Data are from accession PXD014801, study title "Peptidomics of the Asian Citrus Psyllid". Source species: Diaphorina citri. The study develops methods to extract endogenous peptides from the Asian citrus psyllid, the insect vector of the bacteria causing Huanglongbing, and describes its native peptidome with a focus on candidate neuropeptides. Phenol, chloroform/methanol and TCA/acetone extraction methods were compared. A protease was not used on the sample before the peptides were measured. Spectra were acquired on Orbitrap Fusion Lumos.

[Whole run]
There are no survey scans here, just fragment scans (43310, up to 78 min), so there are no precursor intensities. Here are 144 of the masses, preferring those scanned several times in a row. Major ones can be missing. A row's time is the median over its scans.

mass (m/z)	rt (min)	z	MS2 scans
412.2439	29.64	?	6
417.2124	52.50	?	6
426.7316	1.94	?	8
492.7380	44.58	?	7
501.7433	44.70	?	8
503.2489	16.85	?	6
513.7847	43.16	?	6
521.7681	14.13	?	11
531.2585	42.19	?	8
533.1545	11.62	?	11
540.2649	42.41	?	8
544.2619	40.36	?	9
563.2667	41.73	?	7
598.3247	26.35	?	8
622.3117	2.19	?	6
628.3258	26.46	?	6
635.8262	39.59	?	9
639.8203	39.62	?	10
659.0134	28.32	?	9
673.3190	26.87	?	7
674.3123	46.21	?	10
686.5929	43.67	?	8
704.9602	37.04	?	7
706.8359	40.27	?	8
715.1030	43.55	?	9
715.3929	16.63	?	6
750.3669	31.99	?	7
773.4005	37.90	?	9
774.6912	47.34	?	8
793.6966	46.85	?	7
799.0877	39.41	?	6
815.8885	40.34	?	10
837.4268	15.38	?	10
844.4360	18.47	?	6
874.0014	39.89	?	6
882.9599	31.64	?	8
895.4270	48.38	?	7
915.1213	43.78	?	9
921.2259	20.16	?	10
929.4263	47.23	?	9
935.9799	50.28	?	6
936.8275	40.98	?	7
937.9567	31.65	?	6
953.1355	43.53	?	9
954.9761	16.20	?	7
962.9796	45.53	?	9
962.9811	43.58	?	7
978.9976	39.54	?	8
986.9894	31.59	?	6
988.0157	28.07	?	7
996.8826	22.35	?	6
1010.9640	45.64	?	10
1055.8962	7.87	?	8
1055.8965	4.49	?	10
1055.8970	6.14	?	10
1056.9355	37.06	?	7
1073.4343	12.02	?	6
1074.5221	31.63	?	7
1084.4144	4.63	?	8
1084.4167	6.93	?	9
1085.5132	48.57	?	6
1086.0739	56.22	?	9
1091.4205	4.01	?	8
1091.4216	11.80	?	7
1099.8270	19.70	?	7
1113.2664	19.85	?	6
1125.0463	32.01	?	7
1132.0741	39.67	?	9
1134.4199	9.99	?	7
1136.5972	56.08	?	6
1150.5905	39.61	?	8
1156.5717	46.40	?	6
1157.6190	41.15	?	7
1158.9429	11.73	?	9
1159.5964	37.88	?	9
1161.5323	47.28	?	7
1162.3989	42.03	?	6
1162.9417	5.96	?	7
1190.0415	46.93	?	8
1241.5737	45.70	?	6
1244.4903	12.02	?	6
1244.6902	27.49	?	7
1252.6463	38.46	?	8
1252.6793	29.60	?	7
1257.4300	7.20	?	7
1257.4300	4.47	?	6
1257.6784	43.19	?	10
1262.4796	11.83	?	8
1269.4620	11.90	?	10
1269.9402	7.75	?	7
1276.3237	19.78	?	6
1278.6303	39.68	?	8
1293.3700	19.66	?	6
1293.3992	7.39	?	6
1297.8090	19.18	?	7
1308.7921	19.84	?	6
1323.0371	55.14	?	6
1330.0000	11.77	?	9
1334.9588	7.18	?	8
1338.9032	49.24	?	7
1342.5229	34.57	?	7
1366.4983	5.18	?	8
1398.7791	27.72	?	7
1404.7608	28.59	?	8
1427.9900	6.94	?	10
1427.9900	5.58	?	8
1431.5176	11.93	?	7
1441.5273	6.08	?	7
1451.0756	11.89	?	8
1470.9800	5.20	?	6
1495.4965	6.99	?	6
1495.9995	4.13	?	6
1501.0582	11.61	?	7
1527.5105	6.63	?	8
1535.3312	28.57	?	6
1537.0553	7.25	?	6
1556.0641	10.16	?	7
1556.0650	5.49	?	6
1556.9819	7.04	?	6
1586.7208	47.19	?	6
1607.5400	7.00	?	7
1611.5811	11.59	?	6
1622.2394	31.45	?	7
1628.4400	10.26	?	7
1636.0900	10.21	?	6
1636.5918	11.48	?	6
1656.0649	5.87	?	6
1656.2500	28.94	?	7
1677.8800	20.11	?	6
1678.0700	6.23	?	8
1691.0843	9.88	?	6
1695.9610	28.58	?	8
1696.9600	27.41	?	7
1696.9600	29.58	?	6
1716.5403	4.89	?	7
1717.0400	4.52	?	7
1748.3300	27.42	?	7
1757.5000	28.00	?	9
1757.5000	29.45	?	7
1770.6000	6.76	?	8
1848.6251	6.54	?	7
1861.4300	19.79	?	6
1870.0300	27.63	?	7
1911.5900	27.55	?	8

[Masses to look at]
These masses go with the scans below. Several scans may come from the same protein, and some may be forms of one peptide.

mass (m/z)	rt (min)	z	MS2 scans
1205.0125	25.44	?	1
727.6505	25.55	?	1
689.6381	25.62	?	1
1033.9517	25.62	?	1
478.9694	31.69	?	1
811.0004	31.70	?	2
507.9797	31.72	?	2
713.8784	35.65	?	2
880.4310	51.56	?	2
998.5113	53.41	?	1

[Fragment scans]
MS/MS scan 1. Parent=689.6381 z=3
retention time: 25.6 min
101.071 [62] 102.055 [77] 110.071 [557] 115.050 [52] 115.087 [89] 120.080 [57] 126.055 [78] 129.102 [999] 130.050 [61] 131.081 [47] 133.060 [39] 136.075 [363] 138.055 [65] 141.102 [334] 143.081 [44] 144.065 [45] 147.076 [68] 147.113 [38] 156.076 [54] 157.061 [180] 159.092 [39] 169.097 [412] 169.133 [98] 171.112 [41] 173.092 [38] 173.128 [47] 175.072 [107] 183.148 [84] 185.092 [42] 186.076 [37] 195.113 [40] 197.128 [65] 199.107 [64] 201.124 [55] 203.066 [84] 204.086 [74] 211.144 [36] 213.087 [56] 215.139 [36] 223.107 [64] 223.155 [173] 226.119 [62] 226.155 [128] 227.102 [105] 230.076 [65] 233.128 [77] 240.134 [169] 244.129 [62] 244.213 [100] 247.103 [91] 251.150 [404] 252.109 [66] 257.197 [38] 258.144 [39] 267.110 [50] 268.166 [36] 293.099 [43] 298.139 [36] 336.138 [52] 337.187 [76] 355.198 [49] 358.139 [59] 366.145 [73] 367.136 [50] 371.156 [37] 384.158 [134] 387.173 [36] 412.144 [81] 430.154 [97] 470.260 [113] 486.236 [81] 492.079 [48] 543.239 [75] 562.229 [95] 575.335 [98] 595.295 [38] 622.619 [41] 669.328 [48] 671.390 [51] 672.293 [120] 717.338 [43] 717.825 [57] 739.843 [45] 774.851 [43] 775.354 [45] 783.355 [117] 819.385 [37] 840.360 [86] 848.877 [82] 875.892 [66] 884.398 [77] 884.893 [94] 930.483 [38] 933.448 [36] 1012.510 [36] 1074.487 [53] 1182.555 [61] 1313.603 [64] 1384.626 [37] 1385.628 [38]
Matches: {"SDPAMSYQIGRNAYEHNN": "secure"}
From: Short neuropeptide F-like (LOC103520612, A0A1S3DKV2)
Assigned peaks: [(133.060, "y1 +N"), (247.103, "y2 +N"), (384.158, "y3 +H"), (739.843, "y12(2+)"), (783.355, "y13(2+) +S"), (848.877, "y14(2+) +M"), (884.398, "y15(2+) +A"), (203.066, "b2 +SD"), (371.156, "b4 +PA"), (115.050, "y1-18"), (230.076, "y2-17"), (367.136, "y3-17"), (774.851, "y13-17(2+)"), (840.360, "y14-17(2+)"), (875.892, "y15-17(2+)"), (175.072, "a2"), (101.071, "imm Q"), (102.055, "imm E"), (110.071, "imm H"), (136.075, "imm Y"), (775.354, "y13-17(2+) 13C"), (884.893, "y15(2+) 13C")]

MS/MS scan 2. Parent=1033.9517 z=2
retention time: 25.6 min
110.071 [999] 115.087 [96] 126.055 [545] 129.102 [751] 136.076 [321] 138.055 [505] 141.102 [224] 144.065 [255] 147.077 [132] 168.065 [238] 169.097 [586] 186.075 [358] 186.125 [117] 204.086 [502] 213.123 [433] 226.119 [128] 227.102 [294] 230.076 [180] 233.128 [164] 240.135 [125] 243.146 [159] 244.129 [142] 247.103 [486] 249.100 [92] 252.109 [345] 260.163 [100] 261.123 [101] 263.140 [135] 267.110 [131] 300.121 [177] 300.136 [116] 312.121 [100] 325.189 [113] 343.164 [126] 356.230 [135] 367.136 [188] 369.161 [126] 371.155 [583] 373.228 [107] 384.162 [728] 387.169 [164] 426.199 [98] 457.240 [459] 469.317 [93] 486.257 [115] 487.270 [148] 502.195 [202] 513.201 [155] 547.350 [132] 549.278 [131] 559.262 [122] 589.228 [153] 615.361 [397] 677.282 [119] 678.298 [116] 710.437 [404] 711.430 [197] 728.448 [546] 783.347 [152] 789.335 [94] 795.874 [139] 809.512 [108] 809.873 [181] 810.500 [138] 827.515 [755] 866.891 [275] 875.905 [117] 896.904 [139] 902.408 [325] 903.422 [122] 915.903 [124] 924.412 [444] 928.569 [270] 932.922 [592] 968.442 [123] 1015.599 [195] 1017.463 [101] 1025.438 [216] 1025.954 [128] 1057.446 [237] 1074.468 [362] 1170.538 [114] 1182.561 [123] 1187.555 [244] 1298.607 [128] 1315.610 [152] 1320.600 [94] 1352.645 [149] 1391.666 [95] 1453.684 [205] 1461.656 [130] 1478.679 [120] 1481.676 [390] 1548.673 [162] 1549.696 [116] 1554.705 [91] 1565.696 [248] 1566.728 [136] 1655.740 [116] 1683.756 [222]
Same neutral mass as scan 1, at another charge and at about the same time. Recurring here: scan 1's b4, y2, y3 and y13(2+).
Matches: {"SDPAMSYQIGRNAYEHNN": "secure"}
From: Short neuropeptide F-like (LOC103520612, A0A1S3DKV2)
Assigned peaks: [(247.103, "y2 +NN"), (384.162, "y3 +H"), (513.201, "y4 +E"), (1074.468, "y9"), (1187.555, "y10 +I"), (1315.610, "y11 +Q"), (1478.679, "y12 +Y"), (1565.696, "y13 +S"), (783.347, "y13(2+)"), (932.922, "y16(2+) +PAM"), (300.121, "b3 +SDP"), (371.155, "b4 +A"), (502.195, "b5 +M"), (589.228, "b6 +S"), (1320.600, "b12"), (1554.705, "b14 +AY"), (1683.756, "b15 +E"), (230.076, "y2-17"), (367.136, "y3-17"), (1057.446, "y9-17"), (1170.538, "y10-17"), (1461.656, "y12-17"), (1548.673, "y13-17"), (924.412, "y16-17(2+)"), (1655.740, "a15"), (1025.438, "prec-17(2+)"), (300.136, "internal PAM"), (387.169, "internal PAMS"), (110.071, "imm H"), (136.076, "imm Y")]

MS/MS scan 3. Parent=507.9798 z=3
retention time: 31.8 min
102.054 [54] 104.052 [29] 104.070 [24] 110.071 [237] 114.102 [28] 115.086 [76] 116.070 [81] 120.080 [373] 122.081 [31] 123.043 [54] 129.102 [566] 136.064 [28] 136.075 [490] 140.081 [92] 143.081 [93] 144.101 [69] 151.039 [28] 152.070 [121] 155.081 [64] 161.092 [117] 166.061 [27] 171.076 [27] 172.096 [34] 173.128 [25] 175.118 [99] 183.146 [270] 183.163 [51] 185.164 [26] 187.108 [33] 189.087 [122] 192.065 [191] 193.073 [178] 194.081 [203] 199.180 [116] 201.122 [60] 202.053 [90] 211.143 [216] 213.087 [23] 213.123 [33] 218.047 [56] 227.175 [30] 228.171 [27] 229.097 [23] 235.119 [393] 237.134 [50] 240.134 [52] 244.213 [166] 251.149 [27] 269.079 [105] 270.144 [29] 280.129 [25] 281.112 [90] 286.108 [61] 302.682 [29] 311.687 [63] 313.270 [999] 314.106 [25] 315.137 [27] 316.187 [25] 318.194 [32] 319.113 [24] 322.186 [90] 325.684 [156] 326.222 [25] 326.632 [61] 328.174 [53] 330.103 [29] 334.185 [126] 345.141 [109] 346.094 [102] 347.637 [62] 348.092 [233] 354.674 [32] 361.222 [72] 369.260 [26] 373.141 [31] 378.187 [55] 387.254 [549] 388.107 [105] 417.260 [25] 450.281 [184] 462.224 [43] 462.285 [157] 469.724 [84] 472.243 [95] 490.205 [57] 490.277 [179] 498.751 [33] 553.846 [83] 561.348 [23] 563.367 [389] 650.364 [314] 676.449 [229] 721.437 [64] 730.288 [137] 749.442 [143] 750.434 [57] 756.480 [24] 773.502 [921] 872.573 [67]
Matches: {"STVKPHVPLIKFR": "secure"}
From: Uncharacterized protein LOC113468189 (LOC113468189, A0A3Q0IWZ0)
Assigned peaks: [(175.118, "y1 +R"), (322.186, "y2 +F"), (450.281, "y3 +K"), (563.367, "y4 +I"), (676.449, "y5 +L"), (773.502, "y6 +P"), (387.254, "y6(2+)"), (872.573, "y7 +V"), (553.846, "y9(2+) +PH"), (189.087, "b2 +ST"), (650.364, "b6"), (325.684, "b6(2+)"), (756.480, "y6-17"), (171.076, "b2-18"), (270.144, "b3-18"), (161.092, "a2"), (334.185, "internal PHV"), (462.285, "internal VKPH"), (110.071, "imm H"), (120.080, "imm F")]

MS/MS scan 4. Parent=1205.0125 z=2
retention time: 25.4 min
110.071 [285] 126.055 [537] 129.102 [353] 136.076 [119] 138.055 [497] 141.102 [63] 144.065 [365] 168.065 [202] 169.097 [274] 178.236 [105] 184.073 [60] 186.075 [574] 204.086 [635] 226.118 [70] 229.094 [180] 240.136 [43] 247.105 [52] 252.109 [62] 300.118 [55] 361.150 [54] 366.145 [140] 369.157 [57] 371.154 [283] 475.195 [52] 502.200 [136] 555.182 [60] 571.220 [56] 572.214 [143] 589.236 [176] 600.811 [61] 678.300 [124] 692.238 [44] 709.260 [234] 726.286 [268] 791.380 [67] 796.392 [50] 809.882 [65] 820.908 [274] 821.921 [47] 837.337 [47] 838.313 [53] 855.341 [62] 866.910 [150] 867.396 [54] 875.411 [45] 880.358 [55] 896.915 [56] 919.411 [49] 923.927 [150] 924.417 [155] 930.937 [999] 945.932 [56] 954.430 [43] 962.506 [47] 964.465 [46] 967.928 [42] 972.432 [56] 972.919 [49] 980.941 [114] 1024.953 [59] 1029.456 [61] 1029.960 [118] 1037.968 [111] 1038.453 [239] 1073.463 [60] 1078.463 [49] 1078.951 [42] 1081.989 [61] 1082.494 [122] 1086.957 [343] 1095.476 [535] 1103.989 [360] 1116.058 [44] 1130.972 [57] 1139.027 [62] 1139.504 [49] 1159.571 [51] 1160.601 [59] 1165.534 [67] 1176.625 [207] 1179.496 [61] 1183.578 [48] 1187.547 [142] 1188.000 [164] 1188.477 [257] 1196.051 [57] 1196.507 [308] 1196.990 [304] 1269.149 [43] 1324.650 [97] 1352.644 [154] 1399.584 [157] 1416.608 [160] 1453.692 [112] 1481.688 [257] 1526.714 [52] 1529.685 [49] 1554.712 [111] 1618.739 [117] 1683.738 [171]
Against scan 1, the neutral mass is about 342.12 Da heavier. Shared peaks include scan 1's b4 and y2. Moved by the same mass, divided by the ion's charge: scan 1's y3 to 726.286 (y6 here), y13(2+) to 954.430 (y16(2+) here).
Matches: {"SDPAMSYQIGRNAYEHNNNNN": "secure"}
From: Short neuropeptide F-like (LOC103520612, A0A1S3DKV2)
Assigned peaks: [(247.105, "y2 +NN"), (361.150, "y3 +N"), (475.195, "y4 +N"), (726.286, "y6 +HN"), (855.341, "y7 +E"), (1416.608, "y12"), (1529.685, "y13 +I"), (954.430, "y16(2+) +SYQ"), (1103.989, "y19(2+) +PAM"), (300.118, "b3 +SDP"), (371.154, "b4 +A"), (502.200, "b5 +M"), (589.236, "b6 +S"), (880.358, "b8 +YQ"), (1554.712, "b14"), (1683.738, "b15 +E"), (967.928, "b17(2+) +HN"), (1024.953, "b18(2+) +N"), (1081.989, "b19(2+) +N"), (229.094, "y2-18"), (572.214, "y5-17"), (709.260, "y6-17"), (837.337, "y7-18"), (838.313, "y7-17"), (1399.584, "y12-17"), (945.932, "y16-17(2+)"), (1095.476, "y19-17(2+)"), (571.220, "b6-18"), (1073.463, "b19-17(2+)"), (1526.714, "a14"), (1196.507, "prec-17(2+)"), (678.300, "internal PAMSYQ"), (110.071, "imm H"), (136.076, "imm Y"), (1082.494, "b19(2+) 13C")]

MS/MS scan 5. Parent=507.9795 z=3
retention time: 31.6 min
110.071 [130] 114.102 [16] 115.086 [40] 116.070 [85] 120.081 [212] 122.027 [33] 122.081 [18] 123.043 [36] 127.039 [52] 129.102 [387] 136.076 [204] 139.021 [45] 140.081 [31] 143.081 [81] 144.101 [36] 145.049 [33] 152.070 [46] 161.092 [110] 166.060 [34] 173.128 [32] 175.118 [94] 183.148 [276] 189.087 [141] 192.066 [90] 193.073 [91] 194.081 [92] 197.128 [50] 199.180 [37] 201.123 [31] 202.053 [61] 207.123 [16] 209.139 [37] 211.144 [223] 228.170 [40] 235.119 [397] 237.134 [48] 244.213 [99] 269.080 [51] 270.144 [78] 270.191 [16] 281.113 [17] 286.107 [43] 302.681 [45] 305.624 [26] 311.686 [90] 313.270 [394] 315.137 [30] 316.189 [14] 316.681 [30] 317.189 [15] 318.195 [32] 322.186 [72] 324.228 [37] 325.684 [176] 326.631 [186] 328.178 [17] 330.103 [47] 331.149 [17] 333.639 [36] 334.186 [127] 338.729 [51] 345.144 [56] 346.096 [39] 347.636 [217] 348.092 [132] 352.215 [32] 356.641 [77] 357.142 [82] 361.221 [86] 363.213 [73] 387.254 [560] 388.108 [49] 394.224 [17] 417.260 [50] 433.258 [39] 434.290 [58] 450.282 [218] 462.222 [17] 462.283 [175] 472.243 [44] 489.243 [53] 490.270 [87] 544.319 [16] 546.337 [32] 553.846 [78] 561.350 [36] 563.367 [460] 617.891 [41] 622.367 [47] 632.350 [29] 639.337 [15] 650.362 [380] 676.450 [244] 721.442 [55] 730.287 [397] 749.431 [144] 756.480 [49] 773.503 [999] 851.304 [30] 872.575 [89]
Same precursor as scan 3 and at about the same time. Shared peaks include that scan's y2, y3, y4, y5, y6, y6(2+), y7 and y9(2+).
Matches: {"STVKPHVPLIKFR": "secure"}
From: Uncharacterized protein LOC113468189 (LOC113468189, A0A3Q0IWZ0)
Assigned peaks: [(175.118, "y1 +R"), (322.186, "y2 +F"), (450.282, "y3 +K"), (563.367, "y4 +I"), (676.450, "y5 +L"), (338.729, "y5(2+)"), (773.503, "y6 +P"), (387.254, "y6(2+)"), (872.575, "y7 +V"), (553.846, "y9(2+) +PH"), (617.891, "y10(2+) +K"), (189.087, "b2 +ST"), (650.362, "b6"), (325.684, "b6(2+)"), (749.431, "b7 +V"), (433.258, "y3-17"), (546.337, "y4-17"), (756.480, "y6-17"), (270.144, "b3-18"), (632.350, "b6-18"), (316.681, "b6-18(2+)"), (161.092, "a2"), (622.367, "a6"), (173.128, "internal TV-28"), (183.148, "internal PL-28"), (197.128, "internal VP"), (201.123, "internal TV"), (207.123, "internal PH-28"), (209.139, "internal HV-28"), (211.144, "internal PL"), (228.170, "internal VK"), (235.119, "internal PH"), (237.134, "internal HV"), (324.228, "internal PLI"), (334.186, "internal PHV"), (363.213, "internal KPH"), (462.283, "internal VKPH"), (110.071, "imm H"), (120.081, "imm F")]

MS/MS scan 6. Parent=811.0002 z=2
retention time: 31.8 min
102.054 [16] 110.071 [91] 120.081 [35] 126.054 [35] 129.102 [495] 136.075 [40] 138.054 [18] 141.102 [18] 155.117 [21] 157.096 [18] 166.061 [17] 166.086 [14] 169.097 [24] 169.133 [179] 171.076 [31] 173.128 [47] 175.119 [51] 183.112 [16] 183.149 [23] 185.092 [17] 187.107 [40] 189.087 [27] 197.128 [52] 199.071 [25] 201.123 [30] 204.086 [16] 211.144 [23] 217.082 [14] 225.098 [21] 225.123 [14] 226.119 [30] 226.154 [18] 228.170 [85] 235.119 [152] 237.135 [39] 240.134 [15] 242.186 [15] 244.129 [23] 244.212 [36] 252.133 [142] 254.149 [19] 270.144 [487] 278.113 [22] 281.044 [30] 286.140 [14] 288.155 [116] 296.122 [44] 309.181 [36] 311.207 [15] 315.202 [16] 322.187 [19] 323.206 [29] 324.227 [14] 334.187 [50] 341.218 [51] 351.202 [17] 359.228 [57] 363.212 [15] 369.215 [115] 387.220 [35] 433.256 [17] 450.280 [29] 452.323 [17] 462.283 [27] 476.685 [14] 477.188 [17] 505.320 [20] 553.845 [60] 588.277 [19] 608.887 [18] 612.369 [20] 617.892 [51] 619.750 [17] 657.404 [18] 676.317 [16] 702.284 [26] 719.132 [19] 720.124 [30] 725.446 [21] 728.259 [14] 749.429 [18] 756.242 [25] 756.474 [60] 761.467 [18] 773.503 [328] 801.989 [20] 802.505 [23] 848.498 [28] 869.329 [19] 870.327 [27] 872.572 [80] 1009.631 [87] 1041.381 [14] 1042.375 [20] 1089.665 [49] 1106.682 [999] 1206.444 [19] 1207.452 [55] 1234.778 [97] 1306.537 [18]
Against scan 3, the neutral mass is about 99.07 Da heavier. Recurring here: that scan's y1, y2, y3, y6, y7 and y9(2+). Shifted by that mass: scan 3's b2 to 288.155 (b3 here), b6 to 749.429 (b7 here).
Matches: {"VSTVKPHVPLIKFR": "secure"}
From: Uncharacterized protein LOC113468189 (LOC113468189, A0A3Q0IWZ0)
Assigned peaks: [(175.119, "y1 +R"), (322.187, "y2 +F"), (450.280, "y3 +K"), (773.503, "y6 +PLI"), (872.572, "y7 +V"), (1009.631, "y8 +H"), (505.320, "y8(2+)"), (1106.682, "y9 +P"), (553.845, "y9(2+)"), (1234.778, "y10 +K"), (617.892, "y10(2+)"), (761.467, "y13(2+) +STV"), (187.107, "b2 +VS"), (288.155, "b3 +T"), (387.220, "b4 +V"), (612.369, "b6 +KP"), (749.429, "b7 +H"), (848.498, "b8 +V"), (433.256, "y3-17"), (756.474, "y6-17"), (1089.665, "y9-17"), (169.097, "b2-18"), (270.144, "b3-18"), (369.215, "b4-18"), (359.228, "a4"), (801.989, "prec-18(2+)"), (169.133, "internal VP-28"), (171.076, "internal ST-18"), (173.128, "internal TV-28"), (183.112, "internal TV-18"), (183.149, "internal PL-28"), (189.087, "internal ST"), (197.128, "internal VP"), (201.123, "internal TV"), (211.144, "internal PL"), (226.154, "internal KP"), (228.170, "internal VK"), (235.119, "internal PH"), (237.135, "internal HV"), (242.186, "internal IK"), (324.227, "internal PLI"), (334.187, "internal PHV"), (363.212, "internal KPH"), (452.323, "internal PLIK"), (462.283, "internal VKPH"), (657.404, "internal PHVPLI"), (110.071, "imm H"), (120.081, "imm F")]

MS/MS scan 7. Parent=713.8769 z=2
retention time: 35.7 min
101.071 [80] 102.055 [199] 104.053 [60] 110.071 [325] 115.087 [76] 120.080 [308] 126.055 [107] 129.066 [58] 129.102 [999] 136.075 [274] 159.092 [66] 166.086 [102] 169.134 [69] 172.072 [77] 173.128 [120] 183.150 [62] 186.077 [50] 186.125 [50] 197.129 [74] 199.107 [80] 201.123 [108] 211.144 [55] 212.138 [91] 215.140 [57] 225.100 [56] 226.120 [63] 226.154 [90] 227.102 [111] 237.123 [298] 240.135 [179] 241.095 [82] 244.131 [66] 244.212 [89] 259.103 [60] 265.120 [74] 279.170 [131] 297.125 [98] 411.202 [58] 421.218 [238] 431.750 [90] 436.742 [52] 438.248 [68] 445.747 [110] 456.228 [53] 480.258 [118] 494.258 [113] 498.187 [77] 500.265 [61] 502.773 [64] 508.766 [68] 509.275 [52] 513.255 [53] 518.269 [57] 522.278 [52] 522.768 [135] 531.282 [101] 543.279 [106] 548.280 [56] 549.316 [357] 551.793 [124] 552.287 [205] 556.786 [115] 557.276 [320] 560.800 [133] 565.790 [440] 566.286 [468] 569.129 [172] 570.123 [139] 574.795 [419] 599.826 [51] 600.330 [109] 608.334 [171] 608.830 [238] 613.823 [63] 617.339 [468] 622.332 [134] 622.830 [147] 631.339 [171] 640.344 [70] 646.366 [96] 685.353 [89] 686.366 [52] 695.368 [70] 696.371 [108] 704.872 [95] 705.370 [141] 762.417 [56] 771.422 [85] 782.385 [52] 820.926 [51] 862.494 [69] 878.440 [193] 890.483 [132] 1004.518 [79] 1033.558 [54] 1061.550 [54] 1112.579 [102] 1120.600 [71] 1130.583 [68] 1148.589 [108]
Matches: {"TYRKPPFNGSIF": "secure"}
From: SIFamide (LOC103506286, A0A1S3CVV7)
Assigned peaks: [(166.086, "y1 +F"), (279.170, "y2 +I"), (878.440, "y8"), (265.120, "b2 +TY"), (421.218, "b3 +R"), (549.316, "b4 +K"), (646.366, "b5 +P"), (890.483, "b7 +PF"), (445.747, "b7(2+)"), (1004.518, "b8 +N"), (502.773, "b8(2+)"), (1061.550, "b9 +G"), (531.282, "b9(2+)"), (1148.589, "b10 +S"), (574.795, "b10(2+)"), (631.339, "b11(2+) +I"), (436.742, "b7-18(2+)"), (494.258, "b8-17(2+)"), (522.278, "b9-18(2+)"), (522.768, "b9-17(2+)"), (1130.583, "b10-18"), (565.790, "b10-18(2+)"), (566.286, "b10-17(2+)"), (622.332, "b11-18(2+)"), (622.830, "b11-17(2+)"), (237.123, "a2"), (862.494, "a7"), (1033.558, "a9"), (704.872, "prec-18(2+)"), (705.370, "prec-17(2+)"), (259.103, "internal NGS"), (120.080, "imm F"), (136.075, "imm Y")]

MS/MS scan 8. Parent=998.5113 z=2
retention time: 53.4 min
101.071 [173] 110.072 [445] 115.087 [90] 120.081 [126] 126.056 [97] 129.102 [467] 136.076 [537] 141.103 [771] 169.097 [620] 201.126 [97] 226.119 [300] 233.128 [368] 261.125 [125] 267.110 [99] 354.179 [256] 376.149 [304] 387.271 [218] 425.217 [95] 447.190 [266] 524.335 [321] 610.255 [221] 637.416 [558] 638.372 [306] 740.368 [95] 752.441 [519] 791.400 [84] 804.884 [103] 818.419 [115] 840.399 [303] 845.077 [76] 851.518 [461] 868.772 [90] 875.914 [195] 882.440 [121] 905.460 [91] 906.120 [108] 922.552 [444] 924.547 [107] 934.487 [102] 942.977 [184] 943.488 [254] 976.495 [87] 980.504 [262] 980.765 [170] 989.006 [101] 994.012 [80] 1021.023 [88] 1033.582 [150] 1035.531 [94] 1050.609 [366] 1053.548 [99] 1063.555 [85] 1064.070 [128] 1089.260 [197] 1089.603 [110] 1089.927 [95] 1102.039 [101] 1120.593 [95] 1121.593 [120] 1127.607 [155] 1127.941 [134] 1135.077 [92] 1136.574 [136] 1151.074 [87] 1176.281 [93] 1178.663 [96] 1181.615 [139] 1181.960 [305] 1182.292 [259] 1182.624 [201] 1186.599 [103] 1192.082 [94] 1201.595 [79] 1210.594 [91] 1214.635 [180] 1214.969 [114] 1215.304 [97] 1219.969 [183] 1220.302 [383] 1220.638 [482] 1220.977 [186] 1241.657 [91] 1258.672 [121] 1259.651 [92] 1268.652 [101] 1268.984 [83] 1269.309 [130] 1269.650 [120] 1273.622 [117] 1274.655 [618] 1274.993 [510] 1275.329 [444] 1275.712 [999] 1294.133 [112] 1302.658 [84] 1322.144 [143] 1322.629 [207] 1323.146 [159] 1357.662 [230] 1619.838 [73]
Matches: {"[Gln->pyro-Glu]-QHESQQPQQAVDLHRLV": "probable"}
From: Short neuropeptide F-like (LOC103520612, A0A1S3DKV2)
Assigned peaks: [(387.271, "y3 +RLV"), (524.335, "y4 +H"), (637.416, "y5 +L"), (752.441, "y6 +D"), (851.518, "y7 +V"), (922.552, "y8 +A"), (1050.609, "y9 +Q"), (1178.663, "y10 +Q"), (1275.712, "y11 +P"), (638.372, "y11(2+)"), (942.977, "y16(2+)"), (1033.582, "y9-17"), (1258.672, "y11-17"), (934.487, "y16-17(2+)"), (354.179, "internal QQP"), (425.217, "internal PQQA"), (101.071, "imm Q"), (110.072, "imm H")]

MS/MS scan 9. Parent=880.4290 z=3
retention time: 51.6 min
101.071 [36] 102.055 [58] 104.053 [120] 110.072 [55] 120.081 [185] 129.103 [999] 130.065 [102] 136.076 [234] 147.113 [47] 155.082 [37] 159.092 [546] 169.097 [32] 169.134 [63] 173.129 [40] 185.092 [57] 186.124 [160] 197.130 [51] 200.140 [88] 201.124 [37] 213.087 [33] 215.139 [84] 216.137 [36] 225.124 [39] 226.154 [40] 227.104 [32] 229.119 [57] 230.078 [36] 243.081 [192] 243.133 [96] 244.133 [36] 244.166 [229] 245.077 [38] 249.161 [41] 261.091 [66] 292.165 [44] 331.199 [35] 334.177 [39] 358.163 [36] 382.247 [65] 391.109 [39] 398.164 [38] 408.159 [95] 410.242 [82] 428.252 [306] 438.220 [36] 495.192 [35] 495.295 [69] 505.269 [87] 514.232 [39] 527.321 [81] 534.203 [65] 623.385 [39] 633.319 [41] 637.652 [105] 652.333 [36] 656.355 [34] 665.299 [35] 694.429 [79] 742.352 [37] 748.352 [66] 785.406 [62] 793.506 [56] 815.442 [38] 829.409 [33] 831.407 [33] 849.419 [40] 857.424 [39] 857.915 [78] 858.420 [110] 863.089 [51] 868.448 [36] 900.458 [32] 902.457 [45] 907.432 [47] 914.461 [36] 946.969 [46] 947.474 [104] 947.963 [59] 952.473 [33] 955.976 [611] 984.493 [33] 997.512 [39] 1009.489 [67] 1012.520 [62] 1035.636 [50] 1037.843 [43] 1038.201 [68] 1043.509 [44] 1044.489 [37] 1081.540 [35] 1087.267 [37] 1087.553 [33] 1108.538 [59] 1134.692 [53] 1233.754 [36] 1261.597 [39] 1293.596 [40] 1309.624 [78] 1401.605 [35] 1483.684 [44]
Matches: {"EVSNWLPVGKKNEDEEEEVPSPK": "secure"}
From: Synapse-associated protein of 47 kDa-like isoform X1 (LOC103514459, A0A1S4EI98)
Assigned peaks: [(147.113, "y1 +K"), (244.166, "y2 +P"), (331.199, "y3 +S"), (428.252, "y4 +P"), (527.321, "y5 +V"), (656.355, "y6 +E"), (785.406, "y7 +E"), (914.461, "y8 +E"), (1401.605, "y12"), (829.409, "y14(2+) +KK"), (857.915, "y15(2+) +G"), (955.976, "y17(2+) +PV"), (1012.520, "y18(2+) +L"), (229.119, "b2 +EV"), (129.103, "y1-18"), (226.154, "y2-18"), (410.242, "y4-18"), (946.969, "y17-18(2+)"), (947.474, "y17-17(2+)"), (102.055, "a1"), (201.124, "a2"), (358.163, "internal EEV"), (382.247, "internal PVGK"), (159.092, "imm W"), (858.420, "y15(2+) 13C")]

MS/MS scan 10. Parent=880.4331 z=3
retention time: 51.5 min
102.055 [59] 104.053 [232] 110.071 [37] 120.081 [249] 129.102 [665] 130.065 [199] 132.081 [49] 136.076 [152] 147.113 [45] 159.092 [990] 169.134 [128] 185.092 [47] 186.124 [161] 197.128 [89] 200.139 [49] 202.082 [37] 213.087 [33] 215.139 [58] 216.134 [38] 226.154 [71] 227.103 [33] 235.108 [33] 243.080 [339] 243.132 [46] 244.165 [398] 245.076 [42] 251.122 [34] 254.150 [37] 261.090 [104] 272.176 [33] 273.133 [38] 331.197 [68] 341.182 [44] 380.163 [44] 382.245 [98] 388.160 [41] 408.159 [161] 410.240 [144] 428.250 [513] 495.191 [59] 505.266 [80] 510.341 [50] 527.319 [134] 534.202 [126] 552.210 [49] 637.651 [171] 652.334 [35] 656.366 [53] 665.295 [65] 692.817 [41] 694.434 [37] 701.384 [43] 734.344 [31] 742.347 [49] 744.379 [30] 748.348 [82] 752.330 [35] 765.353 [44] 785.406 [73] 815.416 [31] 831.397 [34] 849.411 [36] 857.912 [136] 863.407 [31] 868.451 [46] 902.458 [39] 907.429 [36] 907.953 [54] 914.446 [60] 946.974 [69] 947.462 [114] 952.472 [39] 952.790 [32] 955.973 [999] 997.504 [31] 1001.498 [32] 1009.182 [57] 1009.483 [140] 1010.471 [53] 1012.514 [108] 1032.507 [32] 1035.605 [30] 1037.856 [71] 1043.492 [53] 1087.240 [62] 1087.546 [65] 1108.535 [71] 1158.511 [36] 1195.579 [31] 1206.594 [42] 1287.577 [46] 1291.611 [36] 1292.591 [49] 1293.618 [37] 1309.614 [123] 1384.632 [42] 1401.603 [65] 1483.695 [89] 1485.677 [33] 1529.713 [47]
The same precursor as scan 9 and at about the same time. Shared peaks include scan 9's y5, y6, y7, y8, y12, y15(2+), y17(2+) and y18(2+).
Matches: {"EVSNWLPVGKKNEDEEEEVPSPK": "secure"}
From: Synapse-associated protein of 47 kDa-like isoform X1 (LOC103514459, A0A1S4EI98)
Assigned peaks: [(147.113, "y1 +K"), (244.165, "y2 +P"), (331.197, "y3 +S"), (428.250, "y4 +P"), (527.319, "y5 +V"), (656.366, "y6 +E"), (785.406, "y7 +E"), (914.446, "y8 +E"), (1043.492, "y9 +E"), (1158.511, "y10 +D"), (1401.603, "y12 +NE"), (1529.713, "y13 +K"), (765.353, "y13(2+)"), (857.912, "y15(2+) +GK"), (955.973, "y17(2+) +PV"), (1012.514, "y18(2+) +L"), (129.102, "y1-18"), (226.154, "y2-18"), (410.240, "y4-18"), (946.974, "y17-18(2+)"), (947.462, "y17-17(2+)"), (102.055, "a1"), (169.134, "internal PV-28"), (185.092, "internal PS"), (186.124, "internal GK"), (197.128, "internal PV"), (202.082, "internal SN"), (245.076, "internal ED"), (254.150, "internal PVG"), (382.245, "internal PVGK"), (388.160, "internal SNW"), (510.341, "internal PVGKK"), (159.092, "imm W")]

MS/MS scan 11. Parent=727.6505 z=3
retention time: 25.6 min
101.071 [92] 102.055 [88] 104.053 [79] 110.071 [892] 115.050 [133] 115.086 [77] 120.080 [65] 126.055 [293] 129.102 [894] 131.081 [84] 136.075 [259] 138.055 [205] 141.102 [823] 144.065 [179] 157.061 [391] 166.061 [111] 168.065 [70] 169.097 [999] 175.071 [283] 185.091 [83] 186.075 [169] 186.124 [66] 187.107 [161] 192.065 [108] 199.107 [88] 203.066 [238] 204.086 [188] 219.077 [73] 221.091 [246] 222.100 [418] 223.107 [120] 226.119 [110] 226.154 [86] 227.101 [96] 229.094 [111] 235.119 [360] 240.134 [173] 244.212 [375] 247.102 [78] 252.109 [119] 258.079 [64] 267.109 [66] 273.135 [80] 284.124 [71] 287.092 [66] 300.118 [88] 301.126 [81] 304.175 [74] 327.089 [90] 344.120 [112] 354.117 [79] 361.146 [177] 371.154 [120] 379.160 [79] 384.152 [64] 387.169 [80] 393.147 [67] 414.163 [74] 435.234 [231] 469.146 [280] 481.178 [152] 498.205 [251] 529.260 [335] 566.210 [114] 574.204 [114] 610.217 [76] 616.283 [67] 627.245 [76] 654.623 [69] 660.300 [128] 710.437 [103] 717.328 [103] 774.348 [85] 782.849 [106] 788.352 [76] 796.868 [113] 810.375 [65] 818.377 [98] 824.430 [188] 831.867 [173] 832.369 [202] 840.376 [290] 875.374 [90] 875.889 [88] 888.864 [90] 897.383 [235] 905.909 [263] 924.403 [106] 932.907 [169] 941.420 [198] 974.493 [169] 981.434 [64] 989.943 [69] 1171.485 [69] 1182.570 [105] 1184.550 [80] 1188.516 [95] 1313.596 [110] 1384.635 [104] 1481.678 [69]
Compared with scan 1, the neutral mass is about 114.04 Da heavier. The peaks in common include scan 1's b2, b4 and y2. Moved by the same mass, divided by the ion's charge: that scan's y3 to 498.205 (y4 here), y12(2+) to 796.868 (y13(2+) here), y13(2+) to 840.376 (y14(2+) here), y14(2+) to 905.909 (y15(2+) here), y15(2+) to 941.420 (y16(2+) here).
Matches: {"SDPAMSYQIGRNAYEHNNN": "secure"}
From: Short neuropeptide F-like (LOC103520612, A0A1S3DKV2)
Assigned peaks: [(247.102, "y2 +NN"), (361.146, "y3 +N"), (498.205, "y4 +H"), (627.245, "y5 +E"), (1188.516, "y10"), (796.868, "y13(2+) +YQI"), (840.376, "y14(2+) +S"), (905.909, "y15(2+) +M"), (941.420, "y16(2+) +A"), (989.943, "y17(2+) +P"), (660.300, "y17(3+)"), (203.066, "b2 +SD"), (300.118, "b3 +P"), (371.154, "b4 +A"), (115.050, "y1-18"), (229.094, "y2-18"), (344.120, "y3-17"), (481.178, "y4-17"), (610.217, "y5-17"), (1171.485, "y10-17"), (788.352, "y13-17(2+)"), (831.867, "y14-17(2+)"), (897.383, "y15-17(2+)"), (932.907, "y16-17(2+)"), (981.434, "y17-17(2+)"), (175.071, "a2"), (284.124, "internal DPA"), (379.160, "internal SYQ"), (387.169, "internal PAMS"), (101.071, "imm Q"), (102.055, "imm E"), (104.053, "imm M"), (110.071, "imm H"), (136.075, "imm Y"), (832.369, "y14-17(2+) 13C")]

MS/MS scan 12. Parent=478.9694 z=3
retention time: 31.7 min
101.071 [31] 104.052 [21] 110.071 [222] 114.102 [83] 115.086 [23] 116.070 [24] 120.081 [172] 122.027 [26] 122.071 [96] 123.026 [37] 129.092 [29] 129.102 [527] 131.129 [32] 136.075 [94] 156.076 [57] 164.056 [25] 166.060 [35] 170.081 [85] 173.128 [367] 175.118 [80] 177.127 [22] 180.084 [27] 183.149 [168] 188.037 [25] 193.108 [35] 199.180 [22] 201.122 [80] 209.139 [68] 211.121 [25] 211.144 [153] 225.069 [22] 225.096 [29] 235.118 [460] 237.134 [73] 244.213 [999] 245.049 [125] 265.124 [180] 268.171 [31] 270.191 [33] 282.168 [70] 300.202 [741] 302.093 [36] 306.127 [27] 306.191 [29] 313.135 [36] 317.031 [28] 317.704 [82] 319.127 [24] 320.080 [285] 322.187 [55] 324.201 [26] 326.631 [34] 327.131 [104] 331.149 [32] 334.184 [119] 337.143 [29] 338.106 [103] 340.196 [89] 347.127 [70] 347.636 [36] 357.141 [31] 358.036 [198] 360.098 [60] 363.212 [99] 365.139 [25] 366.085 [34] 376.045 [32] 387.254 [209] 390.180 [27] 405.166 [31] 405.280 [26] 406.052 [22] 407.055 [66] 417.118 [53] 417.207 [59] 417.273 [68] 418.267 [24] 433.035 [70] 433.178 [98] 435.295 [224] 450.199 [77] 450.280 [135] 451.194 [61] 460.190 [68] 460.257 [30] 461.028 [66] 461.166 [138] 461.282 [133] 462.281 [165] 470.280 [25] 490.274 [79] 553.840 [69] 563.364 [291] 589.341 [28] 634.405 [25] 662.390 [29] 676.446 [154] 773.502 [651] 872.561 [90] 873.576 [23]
Relative to scan 5, the neutral mass is about 87.03 Da lighter. The peaks in common include that scan's y2, y3, y4, y5, y6, y6(2+), y7 and y9(2+). Moved by the same mass, divided by the ion's charge: that scan's b6(2+) to 282.168 (b5(2+) here), b7 to 662.390 (b6 here).
Matches: {"TVKPHVPLIKFR": "secure"}
From: Uncharacterized protein LOC113468189 (LOC113468189, A0A3Q0IWZ0)
Assigned peaks: [(175.118, "y1 +R"), (322.187, "y2 +F"), (450.280, "y3 +K"), (563.364, "y4 +I"), (676.446, "y5 +L"), (773.502, "y6 +P"), (387.254, "y6(2+)"), (872.561, "y7 +V"), (553.840, "y9(2+) +PH"), (201.122, "b2 +TV"), (282.168, "b5(2+) +KPH"), (662.390, "b6 +V"), (173.128, "a2"), (634.405, "a6"), (334.184, "internal PHV"), (363.212, "internal KPH"), (462.281, "internal VKPH"), (110.071, "imm H"), (120.081, "imm F")]

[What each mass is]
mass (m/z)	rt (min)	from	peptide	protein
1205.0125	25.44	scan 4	SDPAMSYQIGRNAYEHNNNNN	Short neuropeptide F-like (A0A1S3DKV2)
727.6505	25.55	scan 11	SDPAMSYQIGRNAYEHNNN	Short neuropeptide F-like (A0A1S3DKV2)
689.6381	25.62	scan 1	SDPAMSYQIGRNAYEHNN	Short neuropeptide F-like (A0A1S3DKV2)
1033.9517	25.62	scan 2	SDPAMSYQIGRNAYEHNN	Short neuropeptide F-like (A0A1S3DKV2)
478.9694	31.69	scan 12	TVKPHVPLIKFR	Uncharacterized protein LOC113468189 (A0A3Q0IWZ0)
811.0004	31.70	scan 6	VSTVKPHVPLIKFR	Uncharacterized protein LOC113468189 (A0A3Q0IWZ0)
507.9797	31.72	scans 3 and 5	STVKPHVPLIKFR	Uncharacterized protein LOC113468189 (A0A3Q0IWZ0)
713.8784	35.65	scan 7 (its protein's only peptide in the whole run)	TYRKPPFNGSIF	SIFamide (A0A1S3CVV7) (rests on one peptide)
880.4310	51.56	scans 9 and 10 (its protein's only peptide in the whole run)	EVSNWLPVGKKNEDEEEEVPSPK	Synapse-associated protein of 47 kDa-like isoform X1 (A0A1S4EI98) (rests on one peptide)
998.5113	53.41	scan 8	[Gln->pyro-Glu]-QHESQQPQQAVDLHRLV	Short neuropeptide F-like (A0A1S3DKV2)

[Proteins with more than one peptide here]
- Scans 1, 2, 4, 8 and 11: 4 peptides of Short neuropeptide F-like (LOC103520612, A0A1S3DKV2). These scans cover residues 45-61 and 78-98 of its 110 residues.
- Scans 3, 5, 6 and 12: 3 peptides of Uncharacterized protein LOC113468189 (LOC113468189, A0A3Q0IWZ0). These scans cover residues 10-23 of its 79 residues.